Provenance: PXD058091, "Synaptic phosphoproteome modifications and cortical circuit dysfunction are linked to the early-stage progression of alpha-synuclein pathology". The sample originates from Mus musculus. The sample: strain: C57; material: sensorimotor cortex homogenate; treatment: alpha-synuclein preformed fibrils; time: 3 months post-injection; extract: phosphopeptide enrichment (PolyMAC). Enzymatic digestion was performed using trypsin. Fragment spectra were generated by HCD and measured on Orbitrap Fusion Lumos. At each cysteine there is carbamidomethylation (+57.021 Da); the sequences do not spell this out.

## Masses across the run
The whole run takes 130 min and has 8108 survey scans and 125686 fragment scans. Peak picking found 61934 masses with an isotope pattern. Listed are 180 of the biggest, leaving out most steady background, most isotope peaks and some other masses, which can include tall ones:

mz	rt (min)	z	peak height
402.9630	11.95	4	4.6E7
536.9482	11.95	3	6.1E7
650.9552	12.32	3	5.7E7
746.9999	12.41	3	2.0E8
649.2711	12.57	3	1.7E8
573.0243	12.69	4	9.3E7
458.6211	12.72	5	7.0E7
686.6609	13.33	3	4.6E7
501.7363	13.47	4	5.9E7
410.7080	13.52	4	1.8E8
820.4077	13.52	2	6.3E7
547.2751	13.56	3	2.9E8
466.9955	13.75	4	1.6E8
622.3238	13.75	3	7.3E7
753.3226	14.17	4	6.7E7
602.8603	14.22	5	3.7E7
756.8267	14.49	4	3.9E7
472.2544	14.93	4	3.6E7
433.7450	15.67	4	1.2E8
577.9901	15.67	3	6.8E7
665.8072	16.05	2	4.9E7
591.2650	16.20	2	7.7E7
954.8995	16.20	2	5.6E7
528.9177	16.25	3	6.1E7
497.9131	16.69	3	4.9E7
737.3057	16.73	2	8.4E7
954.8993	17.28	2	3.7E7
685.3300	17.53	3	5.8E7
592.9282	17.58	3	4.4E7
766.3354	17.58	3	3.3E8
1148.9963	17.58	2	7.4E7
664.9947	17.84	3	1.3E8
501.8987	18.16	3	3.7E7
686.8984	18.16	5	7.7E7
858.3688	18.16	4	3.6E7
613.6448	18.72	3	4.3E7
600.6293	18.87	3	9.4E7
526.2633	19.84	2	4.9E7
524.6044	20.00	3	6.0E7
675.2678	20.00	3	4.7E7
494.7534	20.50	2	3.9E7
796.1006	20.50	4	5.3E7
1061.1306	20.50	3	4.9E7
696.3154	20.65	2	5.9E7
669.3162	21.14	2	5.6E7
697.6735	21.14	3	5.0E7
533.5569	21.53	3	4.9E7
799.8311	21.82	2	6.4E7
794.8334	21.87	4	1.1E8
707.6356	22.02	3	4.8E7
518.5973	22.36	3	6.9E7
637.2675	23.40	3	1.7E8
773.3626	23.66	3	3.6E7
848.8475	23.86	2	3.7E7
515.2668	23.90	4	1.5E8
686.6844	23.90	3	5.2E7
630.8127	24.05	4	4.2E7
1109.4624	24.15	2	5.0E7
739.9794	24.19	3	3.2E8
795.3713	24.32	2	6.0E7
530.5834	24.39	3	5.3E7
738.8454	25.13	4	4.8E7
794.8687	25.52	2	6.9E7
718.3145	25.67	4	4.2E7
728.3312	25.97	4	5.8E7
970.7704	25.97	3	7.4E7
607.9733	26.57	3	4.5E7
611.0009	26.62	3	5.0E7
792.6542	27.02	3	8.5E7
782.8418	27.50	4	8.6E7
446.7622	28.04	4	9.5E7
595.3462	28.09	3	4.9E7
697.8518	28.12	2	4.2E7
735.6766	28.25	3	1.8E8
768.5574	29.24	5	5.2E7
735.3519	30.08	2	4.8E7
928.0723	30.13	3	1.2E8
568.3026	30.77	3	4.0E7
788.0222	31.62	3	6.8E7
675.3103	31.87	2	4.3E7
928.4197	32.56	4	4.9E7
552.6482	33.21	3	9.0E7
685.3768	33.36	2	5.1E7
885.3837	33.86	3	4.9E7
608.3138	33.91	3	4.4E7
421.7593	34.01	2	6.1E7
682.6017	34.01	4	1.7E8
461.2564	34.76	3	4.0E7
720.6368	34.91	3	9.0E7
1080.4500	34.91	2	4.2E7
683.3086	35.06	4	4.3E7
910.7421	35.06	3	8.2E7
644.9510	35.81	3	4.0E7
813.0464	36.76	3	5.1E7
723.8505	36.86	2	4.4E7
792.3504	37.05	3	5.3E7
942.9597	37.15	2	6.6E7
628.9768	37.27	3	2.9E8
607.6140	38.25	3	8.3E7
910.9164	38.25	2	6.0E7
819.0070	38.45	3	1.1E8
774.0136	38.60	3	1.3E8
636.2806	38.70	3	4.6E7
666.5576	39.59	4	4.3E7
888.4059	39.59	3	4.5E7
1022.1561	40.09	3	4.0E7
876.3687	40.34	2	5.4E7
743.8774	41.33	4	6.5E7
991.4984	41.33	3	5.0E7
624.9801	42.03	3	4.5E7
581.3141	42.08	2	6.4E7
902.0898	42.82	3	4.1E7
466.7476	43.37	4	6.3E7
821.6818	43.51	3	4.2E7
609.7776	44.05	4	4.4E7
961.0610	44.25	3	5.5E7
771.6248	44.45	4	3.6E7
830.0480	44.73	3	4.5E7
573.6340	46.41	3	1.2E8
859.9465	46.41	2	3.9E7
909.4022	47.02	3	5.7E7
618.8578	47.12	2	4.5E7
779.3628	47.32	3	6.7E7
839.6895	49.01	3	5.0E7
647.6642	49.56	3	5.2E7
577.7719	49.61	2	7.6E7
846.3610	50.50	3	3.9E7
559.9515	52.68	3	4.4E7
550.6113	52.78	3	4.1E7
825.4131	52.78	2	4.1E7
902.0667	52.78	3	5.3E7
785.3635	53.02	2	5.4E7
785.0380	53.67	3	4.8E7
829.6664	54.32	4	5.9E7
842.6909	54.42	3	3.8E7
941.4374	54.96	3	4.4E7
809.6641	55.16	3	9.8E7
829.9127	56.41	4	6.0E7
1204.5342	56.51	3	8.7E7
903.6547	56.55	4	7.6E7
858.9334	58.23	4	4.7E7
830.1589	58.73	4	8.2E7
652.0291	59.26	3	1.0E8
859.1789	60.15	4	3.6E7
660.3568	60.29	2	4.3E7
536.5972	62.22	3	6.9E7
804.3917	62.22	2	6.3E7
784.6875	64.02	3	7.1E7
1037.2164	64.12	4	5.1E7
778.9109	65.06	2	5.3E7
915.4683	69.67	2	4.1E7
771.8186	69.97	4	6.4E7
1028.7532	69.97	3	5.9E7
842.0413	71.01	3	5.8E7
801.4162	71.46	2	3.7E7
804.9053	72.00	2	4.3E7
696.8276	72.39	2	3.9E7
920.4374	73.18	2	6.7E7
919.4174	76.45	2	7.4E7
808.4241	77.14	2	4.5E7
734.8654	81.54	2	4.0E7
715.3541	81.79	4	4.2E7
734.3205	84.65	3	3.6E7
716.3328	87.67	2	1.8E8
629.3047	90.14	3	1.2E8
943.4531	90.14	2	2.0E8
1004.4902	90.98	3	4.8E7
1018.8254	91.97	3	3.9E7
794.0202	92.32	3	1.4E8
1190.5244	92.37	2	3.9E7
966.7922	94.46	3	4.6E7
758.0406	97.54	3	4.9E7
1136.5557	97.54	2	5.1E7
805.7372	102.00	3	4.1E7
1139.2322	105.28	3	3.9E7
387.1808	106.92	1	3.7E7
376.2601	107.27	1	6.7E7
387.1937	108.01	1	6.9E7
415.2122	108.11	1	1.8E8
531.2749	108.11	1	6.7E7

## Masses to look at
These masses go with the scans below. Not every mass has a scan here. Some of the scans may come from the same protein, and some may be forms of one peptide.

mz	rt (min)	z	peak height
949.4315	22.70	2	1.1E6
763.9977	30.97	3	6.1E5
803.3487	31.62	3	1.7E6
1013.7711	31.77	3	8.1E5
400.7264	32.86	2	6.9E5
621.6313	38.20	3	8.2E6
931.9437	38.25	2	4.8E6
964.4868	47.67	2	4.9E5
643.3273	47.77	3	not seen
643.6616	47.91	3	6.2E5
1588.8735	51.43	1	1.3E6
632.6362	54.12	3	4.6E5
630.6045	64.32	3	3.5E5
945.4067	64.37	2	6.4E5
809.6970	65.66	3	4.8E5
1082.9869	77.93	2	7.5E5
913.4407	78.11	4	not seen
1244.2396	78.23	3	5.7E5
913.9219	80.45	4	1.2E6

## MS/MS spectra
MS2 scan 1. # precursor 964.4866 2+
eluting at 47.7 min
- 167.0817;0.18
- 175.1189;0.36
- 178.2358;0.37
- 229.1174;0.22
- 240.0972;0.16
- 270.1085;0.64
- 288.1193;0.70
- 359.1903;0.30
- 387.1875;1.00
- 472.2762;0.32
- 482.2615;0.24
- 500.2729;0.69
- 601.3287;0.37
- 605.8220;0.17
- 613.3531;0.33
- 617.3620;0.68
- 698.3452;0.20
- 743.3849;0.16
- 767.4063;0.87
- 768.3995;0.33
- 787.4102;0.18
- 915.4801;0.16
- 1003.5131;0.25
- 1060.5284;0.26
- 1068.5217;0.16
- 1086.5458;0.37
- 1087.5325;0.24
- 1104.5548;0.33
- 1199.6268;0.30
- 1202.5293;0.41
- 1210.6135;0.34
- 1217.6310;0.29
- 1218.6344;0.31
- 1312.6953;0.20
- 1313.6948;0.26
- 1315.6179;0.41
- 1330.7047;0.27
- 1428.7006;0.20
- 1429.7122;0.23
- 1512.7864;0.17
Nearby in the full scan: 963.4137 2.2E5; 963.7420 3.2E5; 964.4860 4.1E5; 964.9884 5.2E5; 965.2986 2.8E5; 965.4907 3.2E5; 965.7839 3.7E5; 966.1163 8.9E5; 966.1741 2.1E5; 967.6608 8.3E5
Assignment: GTEVIIITTDTS(ph)PSGTKK
Confidence: 0.65
Not ruled out: GTEVIIITTDT(ph)SPSGTKK, 0.15; GTEVIIITT(ph)DTSPSGTKK, 0.05
Protein: Ankyrin repeat domain 34A (Ankrd34a, B2RW11)
Annotated peaks (top candidate): 617.3620 is y6, 1202.5293 is y11, 1315.6179 is y12, 1428.7006 is y13, 288.1193 is b3, 387.1875 is b4, 500.2729 is b5, 613.3531 is b6, 1003.5131 is y10-H3PO4, 1104.5548 is y11-H3PO4, 1217.6310 is y12-H3PO4, 270.1085 is b3-H2O, 482.2615 is b5-H2O, 359.1903 is a4, 472.2762 is a5, 229.1174 is internal EV, 1218.6344 is y12-H3PO4 M+1, 1429.7122 is y13 M+1

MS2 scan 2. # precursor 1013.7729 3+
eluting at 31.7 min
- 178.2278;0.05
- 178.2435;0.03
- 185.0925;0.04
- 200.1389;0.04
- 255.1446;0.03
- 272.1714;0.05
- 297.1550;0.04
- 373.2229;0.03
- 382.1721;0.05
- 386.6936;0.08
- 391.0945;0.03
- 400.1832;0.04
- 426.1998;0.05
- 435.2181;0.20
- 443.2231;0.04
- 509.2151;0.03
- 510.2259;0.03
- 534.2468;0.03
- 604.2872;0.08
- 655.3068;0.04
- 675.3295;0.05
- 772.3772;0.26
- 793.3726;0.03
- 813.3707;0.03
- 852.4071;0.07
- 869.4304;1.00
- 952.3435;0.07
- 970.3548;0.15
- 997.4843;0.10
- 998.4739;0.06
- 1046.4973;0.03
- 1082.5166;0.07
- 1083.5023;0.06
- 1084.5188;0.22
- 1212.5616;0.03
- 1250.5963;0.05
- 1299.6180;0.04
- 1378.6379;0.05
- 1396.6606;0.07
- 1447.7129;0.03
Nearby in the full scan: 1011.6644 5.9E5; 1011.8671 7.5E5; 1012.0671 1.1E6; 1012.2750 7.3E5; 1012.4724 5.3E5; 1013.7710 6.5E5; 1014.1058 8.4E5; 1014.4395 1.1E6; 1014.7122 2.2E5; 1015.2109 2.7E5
Assignment: AKDQPDGTSLS(ph)PAQS(ph)PSQSQPPAACTPR
Confidence: 0.75
Not ruled out: AKDQPDGTS(ph)LSPAQS(ph)PSQSQPPAACTPR, 0.20
Protein: Myosin phosphatase Rho-interacting protein (Mprip, P97434)
Annotated peaks (top candidate): 272.1714 is y2, 373.2229 is y3, 604.2872 is y5, 675.3295 is y6, 772.3772 is y7, 386.6936 is y7++, 869.4304 is y8, 435.2181 is y8++, 997.4843 is y9, 1084.5188 is y10, 1212.5616 is y11, 1299.6180 is y12, 1396.6606 is y13, 200.1389 is b2, 443.2231 is b4, 655.3068 is b6, 813.3707 is b8, 255.1446 is y2-NH3, 852.4071 is y8-NH3, 534.2468 is y10-NH3++, 297.1550 is b3-H2O, 426.1998 is b4-NH3, 1082.5166 is b11-H3PO4, 1250.5963 is b13-H3PO4, 1378.6379 is b14-H3PO4, 185.0925 is internal PS, 400.1832 is internal PSQS

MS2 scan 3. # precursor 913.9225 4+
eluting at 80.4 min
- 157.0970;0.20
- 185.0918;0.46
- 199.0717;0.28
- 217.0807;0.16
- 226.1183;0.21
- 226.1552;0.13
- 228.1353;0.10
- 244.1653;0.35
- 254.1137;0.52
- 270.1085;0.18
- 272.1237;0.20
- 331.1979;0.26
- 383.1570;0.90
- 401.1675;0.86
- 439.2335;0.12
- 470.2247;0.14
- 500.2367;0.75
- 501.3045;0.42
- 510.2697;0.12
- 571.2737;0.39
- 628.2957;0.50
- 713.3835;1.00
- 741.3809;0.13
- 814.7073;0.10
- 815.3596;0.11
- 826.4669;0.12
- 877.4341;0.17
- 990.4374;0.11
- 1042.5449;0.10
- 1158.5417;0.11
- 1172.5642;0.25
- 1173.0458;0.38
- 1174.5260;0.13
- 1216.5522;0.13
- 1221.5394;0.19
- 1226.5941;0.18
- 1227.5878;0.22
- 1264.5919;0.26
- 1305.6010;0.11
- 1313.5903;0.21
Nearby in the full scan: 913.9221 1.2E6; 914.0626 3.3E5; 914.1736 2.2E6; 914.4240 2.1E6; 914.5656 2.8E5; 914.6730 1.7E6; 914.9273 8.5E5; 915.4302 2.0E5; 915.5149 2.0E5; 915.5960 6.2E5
Assignment: (ac)-AASEVAGLGAGTPSPSESSALCASKS(ph)DESLPDGLSPK
Confidence: 0.40
Not ruled out: (ac)-AASEVAGLGAGTPSPSESS(ph)ALCASKSDESLPDGLSPK, 0.15; (ac)-AASEVAGLGAGTPSPSES(ph)SALCASKSDESLPDGLSPK, 0.15; (ac)-AASEVAGLGAGTPSPS(ph)ESSALCASKSDESLPDGLSPK, 0.10
Protein: RING finger protein 214 (Rnf214, Q8BFU3), if the peptide is right
Annotated peaks (top candidate): 244.1653 is y2, 331.1979 is y3, 501.3045 is y5, 713.3835 is y7, 826.4669 is y8, 1042.5449 is y10, 1221.5394 is y23++, 814.7073 is y23+++, 1313.5903 is y25++, 185.0918 is b2, 272.1237 is b3, 401.1675 is b4, 500.2367 is b5, 571.2737 is b6, 628.2957 is b7, 741.3809 is b8, 226.1552 is y2-H2O, 1226.5941 is y12-H3PO4, 1172.5642 is y23-H3PO4++, 1264.5919 is y25-H3PO4++, 254.1137 is b3-H2O, 383.1570 is b4-H2O, 157.0970 is a2, 199.0717 is internal SE-H2O, 217.0807 is internal SE, 228.1353 is internal VAG, 270.1085 is internal PDG, 470.2247 is internal PDGLS, 1227.5878 is y12-H3PO4 M+1

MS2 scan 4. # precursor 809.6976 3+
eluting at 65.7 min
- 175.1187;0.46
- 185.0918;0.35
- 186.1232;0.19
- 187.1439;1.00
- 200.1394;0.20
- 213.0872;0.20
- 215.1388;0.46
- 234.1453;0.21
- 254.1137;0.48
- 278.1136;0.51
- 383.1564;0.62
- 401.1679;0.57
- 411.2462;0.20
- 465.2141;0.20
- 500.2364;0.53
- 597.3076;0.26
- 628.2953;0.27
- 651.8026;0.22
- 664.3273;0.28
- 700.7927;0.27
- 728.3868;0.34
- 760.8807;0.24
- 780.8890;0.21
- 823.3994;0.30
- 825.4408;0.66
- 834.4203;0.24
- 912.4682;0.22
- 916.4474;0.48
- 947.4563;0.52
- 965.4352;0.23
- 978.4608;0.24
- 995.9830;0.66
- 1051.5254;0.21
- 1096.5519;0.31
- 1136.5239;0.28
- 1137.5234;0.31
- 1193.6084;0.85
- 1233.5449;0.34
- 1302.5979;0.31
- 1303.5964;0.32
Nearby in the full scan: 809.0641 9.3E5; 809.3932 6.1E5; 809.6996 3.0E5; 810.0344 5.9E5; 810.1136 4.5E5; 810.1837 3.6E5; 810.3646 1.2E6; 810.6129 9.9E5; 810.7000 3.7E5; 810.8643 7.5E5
Assignment: (ac)-AASEVAGLGAGTPS(ph)PSESSALCASK
Confidence: 0.85
Protein: RING finger protein 214 (Rnf214, Q8BFU3)
Annotated peaks: 234.1453 is y2, 465.2141 is y4, 823.3994 is y8, 1136.5239 is y11, 700.7927 is y13++, 185.0918 is b2, 401.1679 is b4, 500.2364 is b5, 628.2953 is b7, 1302.5979 is y13-H3PO4, 651.8026 is y13-H3PO4++, 254.1137 is b3-H2O, 383.1564 is b4-H2O, 1137.5234 is y11 M+1, 1303.5964 is y13-H3PO4 M+1

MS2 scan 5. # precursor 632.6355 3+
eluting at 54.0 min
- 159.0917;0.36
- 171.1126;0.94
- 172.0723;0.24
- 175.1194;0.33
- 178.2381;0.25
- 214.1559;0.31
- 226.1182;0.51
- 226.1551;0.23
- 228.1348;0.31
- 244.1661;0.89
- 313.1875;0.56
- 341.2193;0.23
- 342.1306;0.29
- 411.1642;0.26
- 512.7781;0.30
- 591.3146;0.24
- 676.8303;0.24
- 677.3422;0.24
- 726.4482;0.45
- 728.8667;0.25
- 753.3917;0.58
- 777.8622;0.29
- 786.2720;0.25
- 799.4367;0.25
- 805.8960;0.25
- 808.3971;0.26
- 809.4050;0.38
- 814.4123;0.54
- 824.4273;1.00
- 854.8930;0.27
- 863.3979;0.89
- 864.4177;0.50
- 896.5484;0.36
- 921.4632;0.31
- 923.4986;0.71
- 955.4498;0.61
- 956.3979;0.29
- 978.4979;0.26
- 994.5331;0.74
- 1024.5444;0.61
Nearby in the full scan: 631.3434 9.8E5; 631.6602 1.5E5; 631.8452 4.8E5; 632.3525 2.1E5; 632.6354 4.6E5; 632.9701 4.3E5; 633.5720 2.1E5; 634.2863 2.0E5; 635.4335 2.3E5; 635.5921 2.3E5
Assignment: AVGNSDGDWAVATLKS(ph)PK
Confidence: 0.99
Protein: Protein shisa-9 (Shisa9, Q9CZN4)
Annotated peaks: 244.1661 is y2, 411.1642 is y3, 753.3917 is y6, 824.4273 is y7, 923.4986 is y8, 994.5331 is y9, 676.8303 is y12++, 777.8622 is y14++, 863.3979 is y16++, 171.1126 is b2, 228.1348 is b3, 226.1551 is y2-H2O, 313.1875 is y3-H3PO4, 726.4482 is y7-H3PO4, 896.5484 is y9-H3PO4, 814.4123 is y16-H3PO4++, 172.0723 is internal GN, 159.0917 is imm(W)

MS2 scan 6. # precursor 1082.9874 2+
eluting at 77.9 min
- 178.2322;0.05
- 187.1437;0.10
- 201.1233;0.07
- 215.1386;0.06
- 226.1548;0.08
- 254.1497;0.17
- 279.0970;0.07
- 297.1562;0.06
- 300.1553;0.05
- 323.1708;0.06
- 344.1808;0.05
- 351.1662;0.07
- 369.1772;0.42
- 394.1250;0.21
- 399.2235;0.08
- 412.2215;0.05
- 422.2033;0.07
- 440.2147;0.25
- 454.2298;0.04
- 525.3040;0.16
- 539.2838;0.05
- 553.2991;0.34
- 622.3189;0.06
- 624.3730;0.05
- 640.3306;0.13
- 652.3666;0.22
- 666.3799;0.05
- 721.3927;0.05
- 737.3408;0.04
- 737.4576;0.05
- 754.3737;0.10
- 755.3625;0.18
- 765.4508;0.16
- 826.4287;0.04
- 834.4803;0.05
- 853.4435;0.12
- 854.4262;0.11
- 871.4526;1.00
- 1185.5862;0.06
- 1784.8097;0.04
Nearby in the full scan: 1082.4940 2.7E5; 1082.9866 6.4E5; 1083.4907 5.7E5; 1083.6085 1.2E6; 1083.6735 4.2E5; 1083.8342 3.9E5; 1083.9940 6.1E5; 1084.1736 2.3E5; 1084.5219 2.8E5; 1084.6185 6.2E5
Assignment: none found

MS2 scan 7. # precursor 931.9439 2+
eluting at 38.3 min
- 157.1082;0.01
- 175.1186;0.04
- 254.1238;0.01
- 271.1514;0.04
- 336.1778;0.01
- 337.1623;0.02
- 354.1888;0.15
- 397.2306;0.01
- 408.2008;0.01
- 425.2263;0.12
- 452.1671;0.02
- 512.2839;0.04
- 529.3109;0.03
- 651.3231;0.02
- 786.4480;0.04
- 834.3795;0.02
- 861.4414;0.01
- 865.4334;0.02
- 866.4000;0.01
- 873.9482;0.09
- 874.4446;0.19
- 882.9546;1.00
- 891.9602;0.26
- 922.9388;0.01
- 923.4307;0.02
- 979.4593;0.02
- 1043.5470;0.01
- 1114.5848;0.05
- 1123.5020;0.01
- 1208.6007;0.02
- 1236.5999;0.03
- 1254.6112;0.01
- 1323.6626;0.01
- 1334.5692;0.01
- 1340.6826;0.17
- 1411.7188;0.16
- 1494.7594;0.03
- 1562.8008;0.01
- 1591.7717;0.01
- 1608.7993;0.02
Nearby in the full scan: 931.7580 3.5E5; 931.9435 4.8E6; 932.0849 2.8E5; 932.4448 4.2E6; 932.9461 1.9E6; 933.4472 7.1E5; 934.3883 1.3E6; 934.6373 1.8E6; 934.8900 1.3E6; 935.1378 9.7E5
Assignment: RNT(ph)APEAQESGLPSGLR
Confidence: 0.99
Protein: Ankyrin repeat domain 34A (Ankrd34a, B2RW11)
Annotated peaks: 175.1186 is y1, 529.3109 is y5, 786.4480 is y8, 1043.5470 is y10, 1114.5848 is y11, 1340.6826 is y13, 1411.7188 is y14, 271.1514 is b2, 452.1671 is b3, 1334.5692 is b12, 157.1082 is y1-H2O, 512.2839 is y5-NH3, 1323.6626 is y13-NH3, 1494.7594 is y15-H3PO4, 1608.7993 is y16-H3PO4, 254.1238 is b2-NH3, 354.1888 is b3-H3PO4, 425.2263 is b4-H3PO4, 651.3231 is b6-H3PO4, 979.4593 is b9-H3PO4, 1236.5999 is b12-H3PO4, 882.9546 is prec-H3PO4++, 922.9388 is prec-H2O++, 923.4307 is prec-NH3++

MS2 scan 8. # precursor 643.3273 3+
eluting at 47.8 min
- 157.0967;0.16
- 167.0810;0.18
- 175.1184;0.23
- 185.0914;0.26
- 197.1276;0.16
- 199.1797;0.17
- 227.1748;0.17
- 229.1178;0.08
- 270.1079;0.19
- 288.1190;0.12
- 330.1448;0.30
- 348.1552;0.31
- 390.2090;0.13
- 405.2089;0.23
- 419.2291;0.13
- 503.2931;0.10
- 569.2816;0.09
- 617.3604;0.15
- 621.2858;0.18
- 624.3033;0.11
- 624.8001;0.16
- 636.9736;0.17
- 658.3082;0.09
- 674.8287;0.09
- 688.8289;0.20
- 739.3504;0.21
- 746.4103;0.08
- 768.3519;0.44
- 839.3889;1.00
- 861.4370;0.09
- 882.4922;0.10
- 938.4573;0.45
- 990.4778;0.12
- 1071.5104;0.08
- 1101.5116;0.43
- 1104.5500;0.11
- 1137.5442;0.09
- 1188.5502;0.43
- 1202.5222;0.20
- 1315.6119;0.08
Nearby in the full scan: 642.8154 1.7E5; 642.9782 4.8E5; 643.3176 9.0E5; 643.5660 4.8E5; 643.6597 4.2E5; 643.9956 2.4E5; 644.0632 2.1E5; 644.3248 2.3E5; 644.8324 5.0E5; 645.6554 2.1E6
Assignment: GTEVIIITTDTS(ph)PSGTKK
Confidence: 0.40
Not ruled out: GTEVIIITTDT(ph)SPSGTKK, 0.05; GTEVIIITT(ph)DTSPSGTKK, 0.05
Protein: Ankyrin repeat domain 34A (Ankrd34a, B2RW11), if the peptide is right
Annotated peaks (top candidate): 617.3604 is y6, 1202.5222 is y11, 1315.6119 is y12, 658.3082 is y12++, 288.1190 is b3, 1104.5500 is y11-H3PO4, 270.1079 is b3-H2O

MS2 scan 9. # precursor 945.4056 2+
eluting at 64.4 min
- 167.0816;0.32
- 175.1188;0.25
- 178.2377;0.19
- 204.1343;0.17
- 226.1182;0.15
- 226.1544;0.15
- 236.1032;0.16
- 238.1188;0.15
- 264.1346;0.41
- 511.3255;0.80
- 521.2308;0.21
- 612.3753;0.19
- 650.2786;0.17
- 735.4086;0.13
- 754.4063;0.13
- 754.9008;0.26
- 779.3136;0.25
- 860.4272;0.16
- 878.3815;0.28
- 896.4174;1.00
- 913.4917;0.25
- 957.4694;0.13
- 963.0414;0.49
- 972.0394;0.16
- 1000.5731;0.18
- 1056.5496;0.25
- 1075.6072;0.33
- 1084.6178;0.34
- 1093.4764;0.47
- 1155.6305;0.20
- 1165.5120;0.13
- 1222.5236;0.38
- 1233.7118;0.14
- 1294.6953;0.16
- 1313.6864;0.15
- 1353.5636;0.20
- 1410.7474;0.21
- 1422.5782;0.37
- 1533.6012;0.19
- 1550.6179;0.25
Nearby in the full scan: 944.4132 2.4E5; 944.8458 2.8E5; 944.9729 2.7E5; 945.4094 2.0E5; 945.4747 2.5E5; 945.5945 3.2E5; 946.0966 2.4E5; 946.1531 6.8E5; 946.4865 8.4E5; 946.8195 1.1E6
Assignment: KLQS(ph)MESQVEEWCR
Confidence: 0.99
Protein: Spectrin beta chain (Sptbn4, Q8VIE5)
Annotated peaks: 175.1188 is y1, 521.2308 is y3, 650.2786 is y4, 779.3136 is y5, 878.3815 is y6, 1093.4764 is y8, 1222.5236 is y9, 1353.5636 is y10, 1422.5782 is y11-H3PO4, 1550.6179 is y12-H3PO4, 896.4174 is prec-H3PO4++

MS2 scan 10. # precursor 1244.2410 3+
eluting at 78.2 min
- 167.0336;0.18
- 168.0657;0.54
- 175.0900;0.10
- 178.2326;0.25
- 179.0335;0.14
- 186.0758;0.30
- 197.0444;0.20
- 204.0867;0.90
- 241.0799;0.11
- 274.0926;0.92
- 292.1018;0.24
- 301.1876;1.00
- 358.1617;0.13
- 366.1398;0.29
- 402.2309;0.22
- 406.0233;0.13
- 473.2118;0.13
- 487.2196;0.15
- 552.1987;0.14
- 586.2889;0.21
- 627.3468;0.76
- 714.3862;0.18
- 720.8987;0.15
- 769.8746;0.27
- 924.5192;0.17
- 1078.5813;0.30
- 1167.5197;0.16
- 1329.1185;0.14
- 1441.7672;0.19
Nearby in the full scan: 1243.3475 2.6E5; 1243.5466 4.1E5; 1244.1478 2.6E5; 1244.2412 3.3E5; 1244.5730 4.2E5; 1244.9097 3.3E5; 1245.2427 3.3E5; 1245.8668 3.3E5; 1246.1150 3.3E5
Assignment: AMVADNSVGDIES(ph)PVTPSTPGSPPVS(ph)PGPLSPGATPGK
Confidence: 0.20
Not ruled out: AMVADNS(ph)VGDIESPVTPSTPGSPPVS(ph)PGPLSPGATPGK, 0.10; AMVADNSVGDIESPVT(ph)PSTPGSPPVS(ph)PGPLSPGATPGK, 0.10; AMVADNSVGDIESPVTPST(ph)PGSPPVS(ph)PGPLSPGATPGK, 0.05
Protein: RELT-like protein 1 (Rell1, Q8K2J7), if the peptide is right
Annotated peaks (top candidate): 301.1876 is y3, 402.2309 is y4, 627.3468 is y7, 714.3862 is y8, 924.5192 is y10, 1078.5813 is y12, 769.8746 is y16++, 720.8987 is y16-H3PO4++, 175.0900 is a2, 358.1617 is internal DIE

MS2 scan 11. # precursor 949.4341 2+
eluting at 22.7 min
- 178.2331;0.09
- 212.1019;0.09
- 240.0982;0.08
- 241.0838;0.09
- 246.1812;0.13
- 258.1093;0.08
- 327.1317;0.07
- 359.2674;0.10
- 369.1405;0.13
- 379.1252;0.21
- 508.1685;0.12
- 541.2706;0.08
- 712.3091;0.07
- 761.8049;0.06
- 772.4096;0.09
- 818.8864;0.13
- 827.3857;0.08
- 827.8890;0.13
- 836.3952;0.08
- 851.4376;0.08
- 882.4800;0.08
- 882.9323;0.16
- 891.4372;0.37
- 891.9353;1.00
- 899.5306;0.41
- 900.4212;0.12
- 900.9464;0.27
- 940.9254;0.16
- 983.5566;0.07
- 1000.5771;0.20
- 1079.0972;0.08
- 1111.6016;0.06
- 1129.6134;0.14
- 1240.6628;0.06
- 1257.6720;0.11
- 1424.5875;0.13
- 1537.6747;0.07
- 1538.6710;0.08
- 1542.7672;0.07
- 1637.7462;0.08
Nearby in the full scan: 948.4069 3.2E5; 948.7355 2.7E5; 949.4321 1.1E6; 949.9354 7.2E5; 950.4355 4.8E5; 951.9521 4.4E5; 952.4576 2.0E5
Assignment: QES(ph)SEQETPTRGELVK
Confidence: 0.80
Not ruled out: QESS(ph)EQETPTRGELVK, 0.15
Protein: Spectrin beta chain (Sptbn4, Q8VIE5)
Annotated peaks (top candidate): 246.1812 is y2, 359.2674 is y3, 899.5306 is y8, 1000.5771 is y9, 1129.6134 is y10, 1257.6720 is y11, 258.1093 is b2, 983.5566 is y9-NH3, 1111.6016 is y10-H2O, 1240.6628 is y11-NH3, 1542.7672 is y14-H3PO4, 240.0982 is b2-H2O, 241.0838 is b2-NH3, 327.1317 is b3-H3PO4, 827.3857 is b15-H3PO4++, 940.9254 is prec-NH3++, 541.2706 is internal PTRGE, 827.8890 is b15-H3PO4++ M+1

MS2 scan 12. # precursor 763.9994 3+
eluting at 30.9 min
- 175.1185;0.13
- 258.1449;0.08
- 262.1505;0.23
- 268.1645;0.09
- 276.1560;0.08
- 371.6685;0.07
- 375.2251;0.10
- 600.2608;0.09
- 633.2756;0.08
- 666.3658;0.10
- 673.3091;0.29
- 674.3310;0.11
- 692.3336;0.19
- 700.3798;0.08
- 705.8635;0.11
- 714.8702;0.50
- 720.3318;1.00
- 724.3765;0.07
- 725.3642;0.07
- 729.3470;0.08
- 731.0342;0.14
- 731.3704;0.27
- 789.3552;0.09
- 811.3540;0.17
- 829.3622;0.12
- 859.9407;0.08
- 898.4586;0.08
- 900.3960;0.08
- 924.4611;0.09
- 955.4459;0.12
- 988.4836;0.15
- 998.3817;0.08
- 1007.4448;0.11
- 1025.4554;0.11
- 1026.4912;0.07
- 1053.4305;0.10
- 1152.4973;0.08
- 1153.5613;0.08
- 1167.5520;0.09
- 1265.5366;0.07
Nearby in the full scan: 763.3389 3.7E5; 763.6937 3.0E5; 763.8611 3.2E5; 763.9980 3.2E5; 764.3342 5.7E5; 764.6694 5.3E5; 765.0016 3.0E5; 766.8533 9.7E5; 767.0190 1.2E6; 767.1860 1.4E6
Assignment: QPAEPGTSQEPGLASS(ph)PSGCPR
Confidence: 0.85
Protein: ATP-binding cassette sub-family A member 2 (Abca2, P41234)
Annotated peaks: 175.1185 is y1, 673.3091 is y6, 998.3817 is y9, 1265.5366 is y12, 633.2756 is y12++, 1025.4554 is b10, 371.6685 is y7-H3PO4++, 829.3622 is y8-H3PO4, 900.3960 is y9-H3PO4, 1167.5520 is y12-H3PO4, 1007.4448 is b10-H2O, 268.1645 is internal PGL, 600.2608 is internal PGTSQE

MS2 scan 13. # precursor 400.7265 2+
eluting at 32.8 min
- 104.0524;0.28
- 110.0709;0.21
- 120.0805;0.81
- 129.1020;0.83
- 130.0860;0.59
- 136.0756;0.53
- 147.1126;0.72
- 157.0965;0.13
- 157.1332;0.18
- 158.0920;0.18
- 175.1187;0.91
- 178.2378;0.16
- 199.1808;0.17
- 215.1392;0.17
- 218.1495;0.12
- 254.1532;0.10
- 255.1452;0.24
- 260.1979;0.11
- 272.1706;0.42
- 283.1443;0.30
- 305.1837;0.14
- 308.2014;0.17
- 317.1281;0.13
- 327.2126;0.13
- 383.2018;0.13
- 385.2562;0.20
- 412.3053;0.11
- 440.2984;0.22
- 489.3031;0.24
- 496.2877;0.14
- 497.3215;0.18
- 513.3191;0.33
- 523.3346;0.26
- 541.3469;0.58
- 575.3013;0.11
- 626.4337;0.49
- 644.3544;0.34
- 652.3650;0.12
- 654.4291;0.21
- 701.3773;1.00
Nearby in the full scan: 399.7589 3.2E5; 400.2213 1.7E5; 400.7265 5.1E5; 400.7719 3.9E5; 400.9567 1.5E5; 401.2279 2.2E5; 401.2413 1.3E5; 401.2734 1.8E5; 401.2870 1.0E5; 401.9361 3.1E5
Assignment: VGMQIPR
Confidence: 0.98
Protein: NADH-ubiquinone oxidoreductase 75 kDa subunit, mitochondrial (Ndufs1, Q91VD9)
Annotated peaks: 175.1187 is y1, 272.1706 is y2, 385.2562 is y3, 513.3191 is y4, 644.3544 is y5, 701.3773 is y6, 157.0965 is b2, 158.0920 is y1-NH3, 255.1452 is y2-NH3, 496.2877 is y4-NH3, 129.1020 is a2, 317.1281 is internal GMQ, 104.0524 is imm(M)

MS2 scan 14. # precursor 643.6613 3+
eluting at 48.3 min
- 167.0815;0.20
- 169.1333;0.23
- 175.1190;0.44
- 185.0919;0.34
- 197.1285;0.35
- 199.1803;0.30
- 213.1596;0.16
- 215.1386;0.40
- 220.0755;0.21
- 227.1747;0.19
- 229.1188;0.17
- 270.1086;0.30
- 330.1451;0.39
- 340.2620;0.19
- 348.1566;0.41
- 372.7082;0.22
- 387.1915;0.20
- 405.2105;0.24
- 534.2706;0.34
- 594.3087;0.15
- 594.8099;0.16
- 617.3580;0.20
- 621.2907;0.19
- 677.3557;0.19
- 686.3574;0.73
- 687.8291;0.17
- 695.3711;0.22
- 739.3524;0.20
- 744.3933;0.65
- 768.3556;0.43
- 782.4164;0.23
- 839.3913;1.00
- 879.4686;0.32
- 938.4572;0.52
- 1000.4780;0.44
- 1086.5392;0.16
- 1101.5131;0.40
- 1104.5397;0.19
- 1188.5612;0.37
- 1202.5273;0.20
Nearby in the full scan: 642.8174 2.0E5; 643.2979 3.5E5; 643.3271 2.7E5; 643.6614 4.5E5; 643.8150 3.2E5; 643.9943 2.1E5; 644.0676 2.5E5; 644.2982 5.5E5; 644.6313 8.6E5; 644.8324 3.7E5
Assignment: GTEVIIITTDTS(ph)PSGTKK at M+1
Confidence: 0.35
Not ruled out: GTEVIIITTDT(ph)SPSGTKK at M+1, 0.10; GTEVIIITT(ph)DTSPSGTKK at M+1, 0.05
Protein: Ankyrin repeat domain 34A (Ankrd34a, B2RW11), if the peptide is right
Annotated peaks (top candidate): 617.3580 is y6, 1202.5273 is y11, 387.1915 is b4, 1104.5397 is y11-H3PO4, 270.1086 is b3-H2O

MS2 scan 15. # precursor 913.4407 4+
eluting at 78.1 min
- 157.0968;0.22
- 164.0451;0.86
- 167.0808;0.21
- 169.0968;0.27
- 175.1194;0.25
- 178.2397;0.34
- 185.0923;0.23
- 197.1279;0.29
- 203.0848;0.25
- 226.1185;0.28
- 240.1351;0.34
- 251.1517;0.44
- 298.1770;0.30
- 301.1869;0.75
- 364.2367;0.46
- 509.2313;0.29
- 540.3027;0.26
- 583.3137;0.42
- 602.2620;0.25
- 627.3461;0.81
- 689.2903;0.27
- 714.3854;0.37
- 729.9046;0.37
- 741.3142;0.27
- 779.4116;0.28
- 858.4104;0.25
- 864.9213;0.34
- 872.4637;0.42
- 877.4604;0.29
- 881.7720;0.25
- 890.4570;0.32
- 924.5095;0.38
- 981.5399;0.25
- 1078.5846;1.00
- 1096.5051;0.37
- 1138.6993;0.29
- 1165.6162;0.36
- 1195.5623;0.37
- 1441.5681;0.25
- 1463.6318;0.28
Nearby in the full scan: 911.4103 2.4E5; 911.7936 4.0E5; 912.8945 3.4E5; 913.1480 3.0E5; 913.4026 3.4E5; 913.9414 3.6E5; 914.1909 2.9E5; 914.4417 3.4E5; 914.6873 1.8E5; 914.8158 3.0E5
Assignment: AMVADNSVGDIES(ph)PVTPSTPGSPPVSPGPLSPGATPGK
Confidence: 0.50
Not ruled out: AMVADNSVGDIESPVT(ph)PSTPGSPPVSPGPLSPGATPGK, 0.10; AMVADNSVGDIESPVTPST(ph)PGSPPVSPGPLSPGATPGK, 0.10; AMVADNSVGDIESPVTPSTPGS(ph)PPVSPGPLSPGATPGK, 0.10
Protein: RELT-like protein 1 (Rell1, Q8K2J7), if the peptide is right
Annotated peaks (top candidate): 301.1869 is y3, 627.3461 is y7, 714.3854 is y8, 924.5095 is y10, 981.5399 is y11, 1078.5846 is y12, 1165.6162 is y13, 583.3137 is y13++, 729.9046 is y16++, 203.0848 is b2, 602.2620 is b6, 689.2903 is b7, 226.1185 is internal PGA, 298.1770 is internal PVT

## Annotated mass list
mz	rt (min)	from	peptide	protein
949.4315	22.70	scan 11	QES(ph)SEQETPTRGELVK (site uncertain)	Sptbn4
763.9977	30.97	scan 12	QPAEPGTSQEPGLASS(ph)PSGCPR	Abca2
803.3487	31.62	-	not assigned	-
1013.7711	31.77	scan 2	AKDQPDGTSLS(ph)PAQS(ph)PSQSQPPAACTPR (site uncertain)	Mprip
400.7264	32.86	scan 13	VGMQIPR	Ndufs1
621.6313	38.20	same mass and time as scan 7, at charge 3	RNT(ph)APEAQESGLPSGLR	Ankrd34a
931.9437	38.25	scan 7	RNT(ph)APEAQESGLPSGLR	Ankrd34a
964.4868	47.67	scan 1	GTEVIIITTDTS(ph)PSGTKK (site uncertain)	Ankrd34a
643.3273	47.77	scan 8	GTEVIIITTDTS(ph)PSGTKK (only a guess)	Ankrd34a, if the peptide is right
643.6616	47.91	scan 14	GTEVIIITTDTS(ph)PSGTKK at M+1 (only a guess)	Ankrd34a, if the peptide is right
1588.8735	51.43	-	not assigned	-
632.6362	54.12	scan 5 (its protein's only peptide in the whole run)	AVGNSDGDWAVATLKS(ph)PK	Shisa9 (rests on one peptide)
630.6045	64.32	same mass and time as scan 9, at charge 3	KLQS(ph)MESQVEEWCR	Sptbn4
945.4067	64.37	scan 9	KLQS(ph)MESQVEEWCR	Sptbn4
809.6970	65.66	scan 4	(ac)-AASEVAGLGAGTPS(ph)PSESSALCASK	Rnf214
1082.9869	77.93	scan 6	not assigned	-
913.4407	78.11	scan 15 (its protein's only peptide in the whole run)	AMVADNSVGDIES(ph)PVTPSTPGSPPVSPGPLSPGATPGK (uncertain)	Rell1, if the peptide is right (rests on one peptide)
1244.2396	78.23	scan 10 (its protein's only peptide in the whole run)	AMVADNSVGDIES(ph)PVTPSTPGSPPVS(ph)PGPLSPGATPGK (only a guess)	Rell1, if the peptide is right (rests on one peptide)
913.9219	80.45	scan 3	(ac)-AASEVAGLGAGTPSPSESSALCASKS(ph)DESLPDGLSPK (only a guess)	Rnf214, if the peptide is right

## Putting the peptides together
- Scans 1 and 7: 2 peptides of Ankyrin repeat domain 34A (Ankrd34a, B2RW11). These scans cover residues 138-155 and 313-329 of its 495 residues. Scans 8 and 14 may belong here too.
- Scans 9 and 11: 2 peptides of Spectrin beta chain (Sptbn4, Q8VIE5). These scans cover residues 1447-1460 and 2299-2314 of its 2561 residues.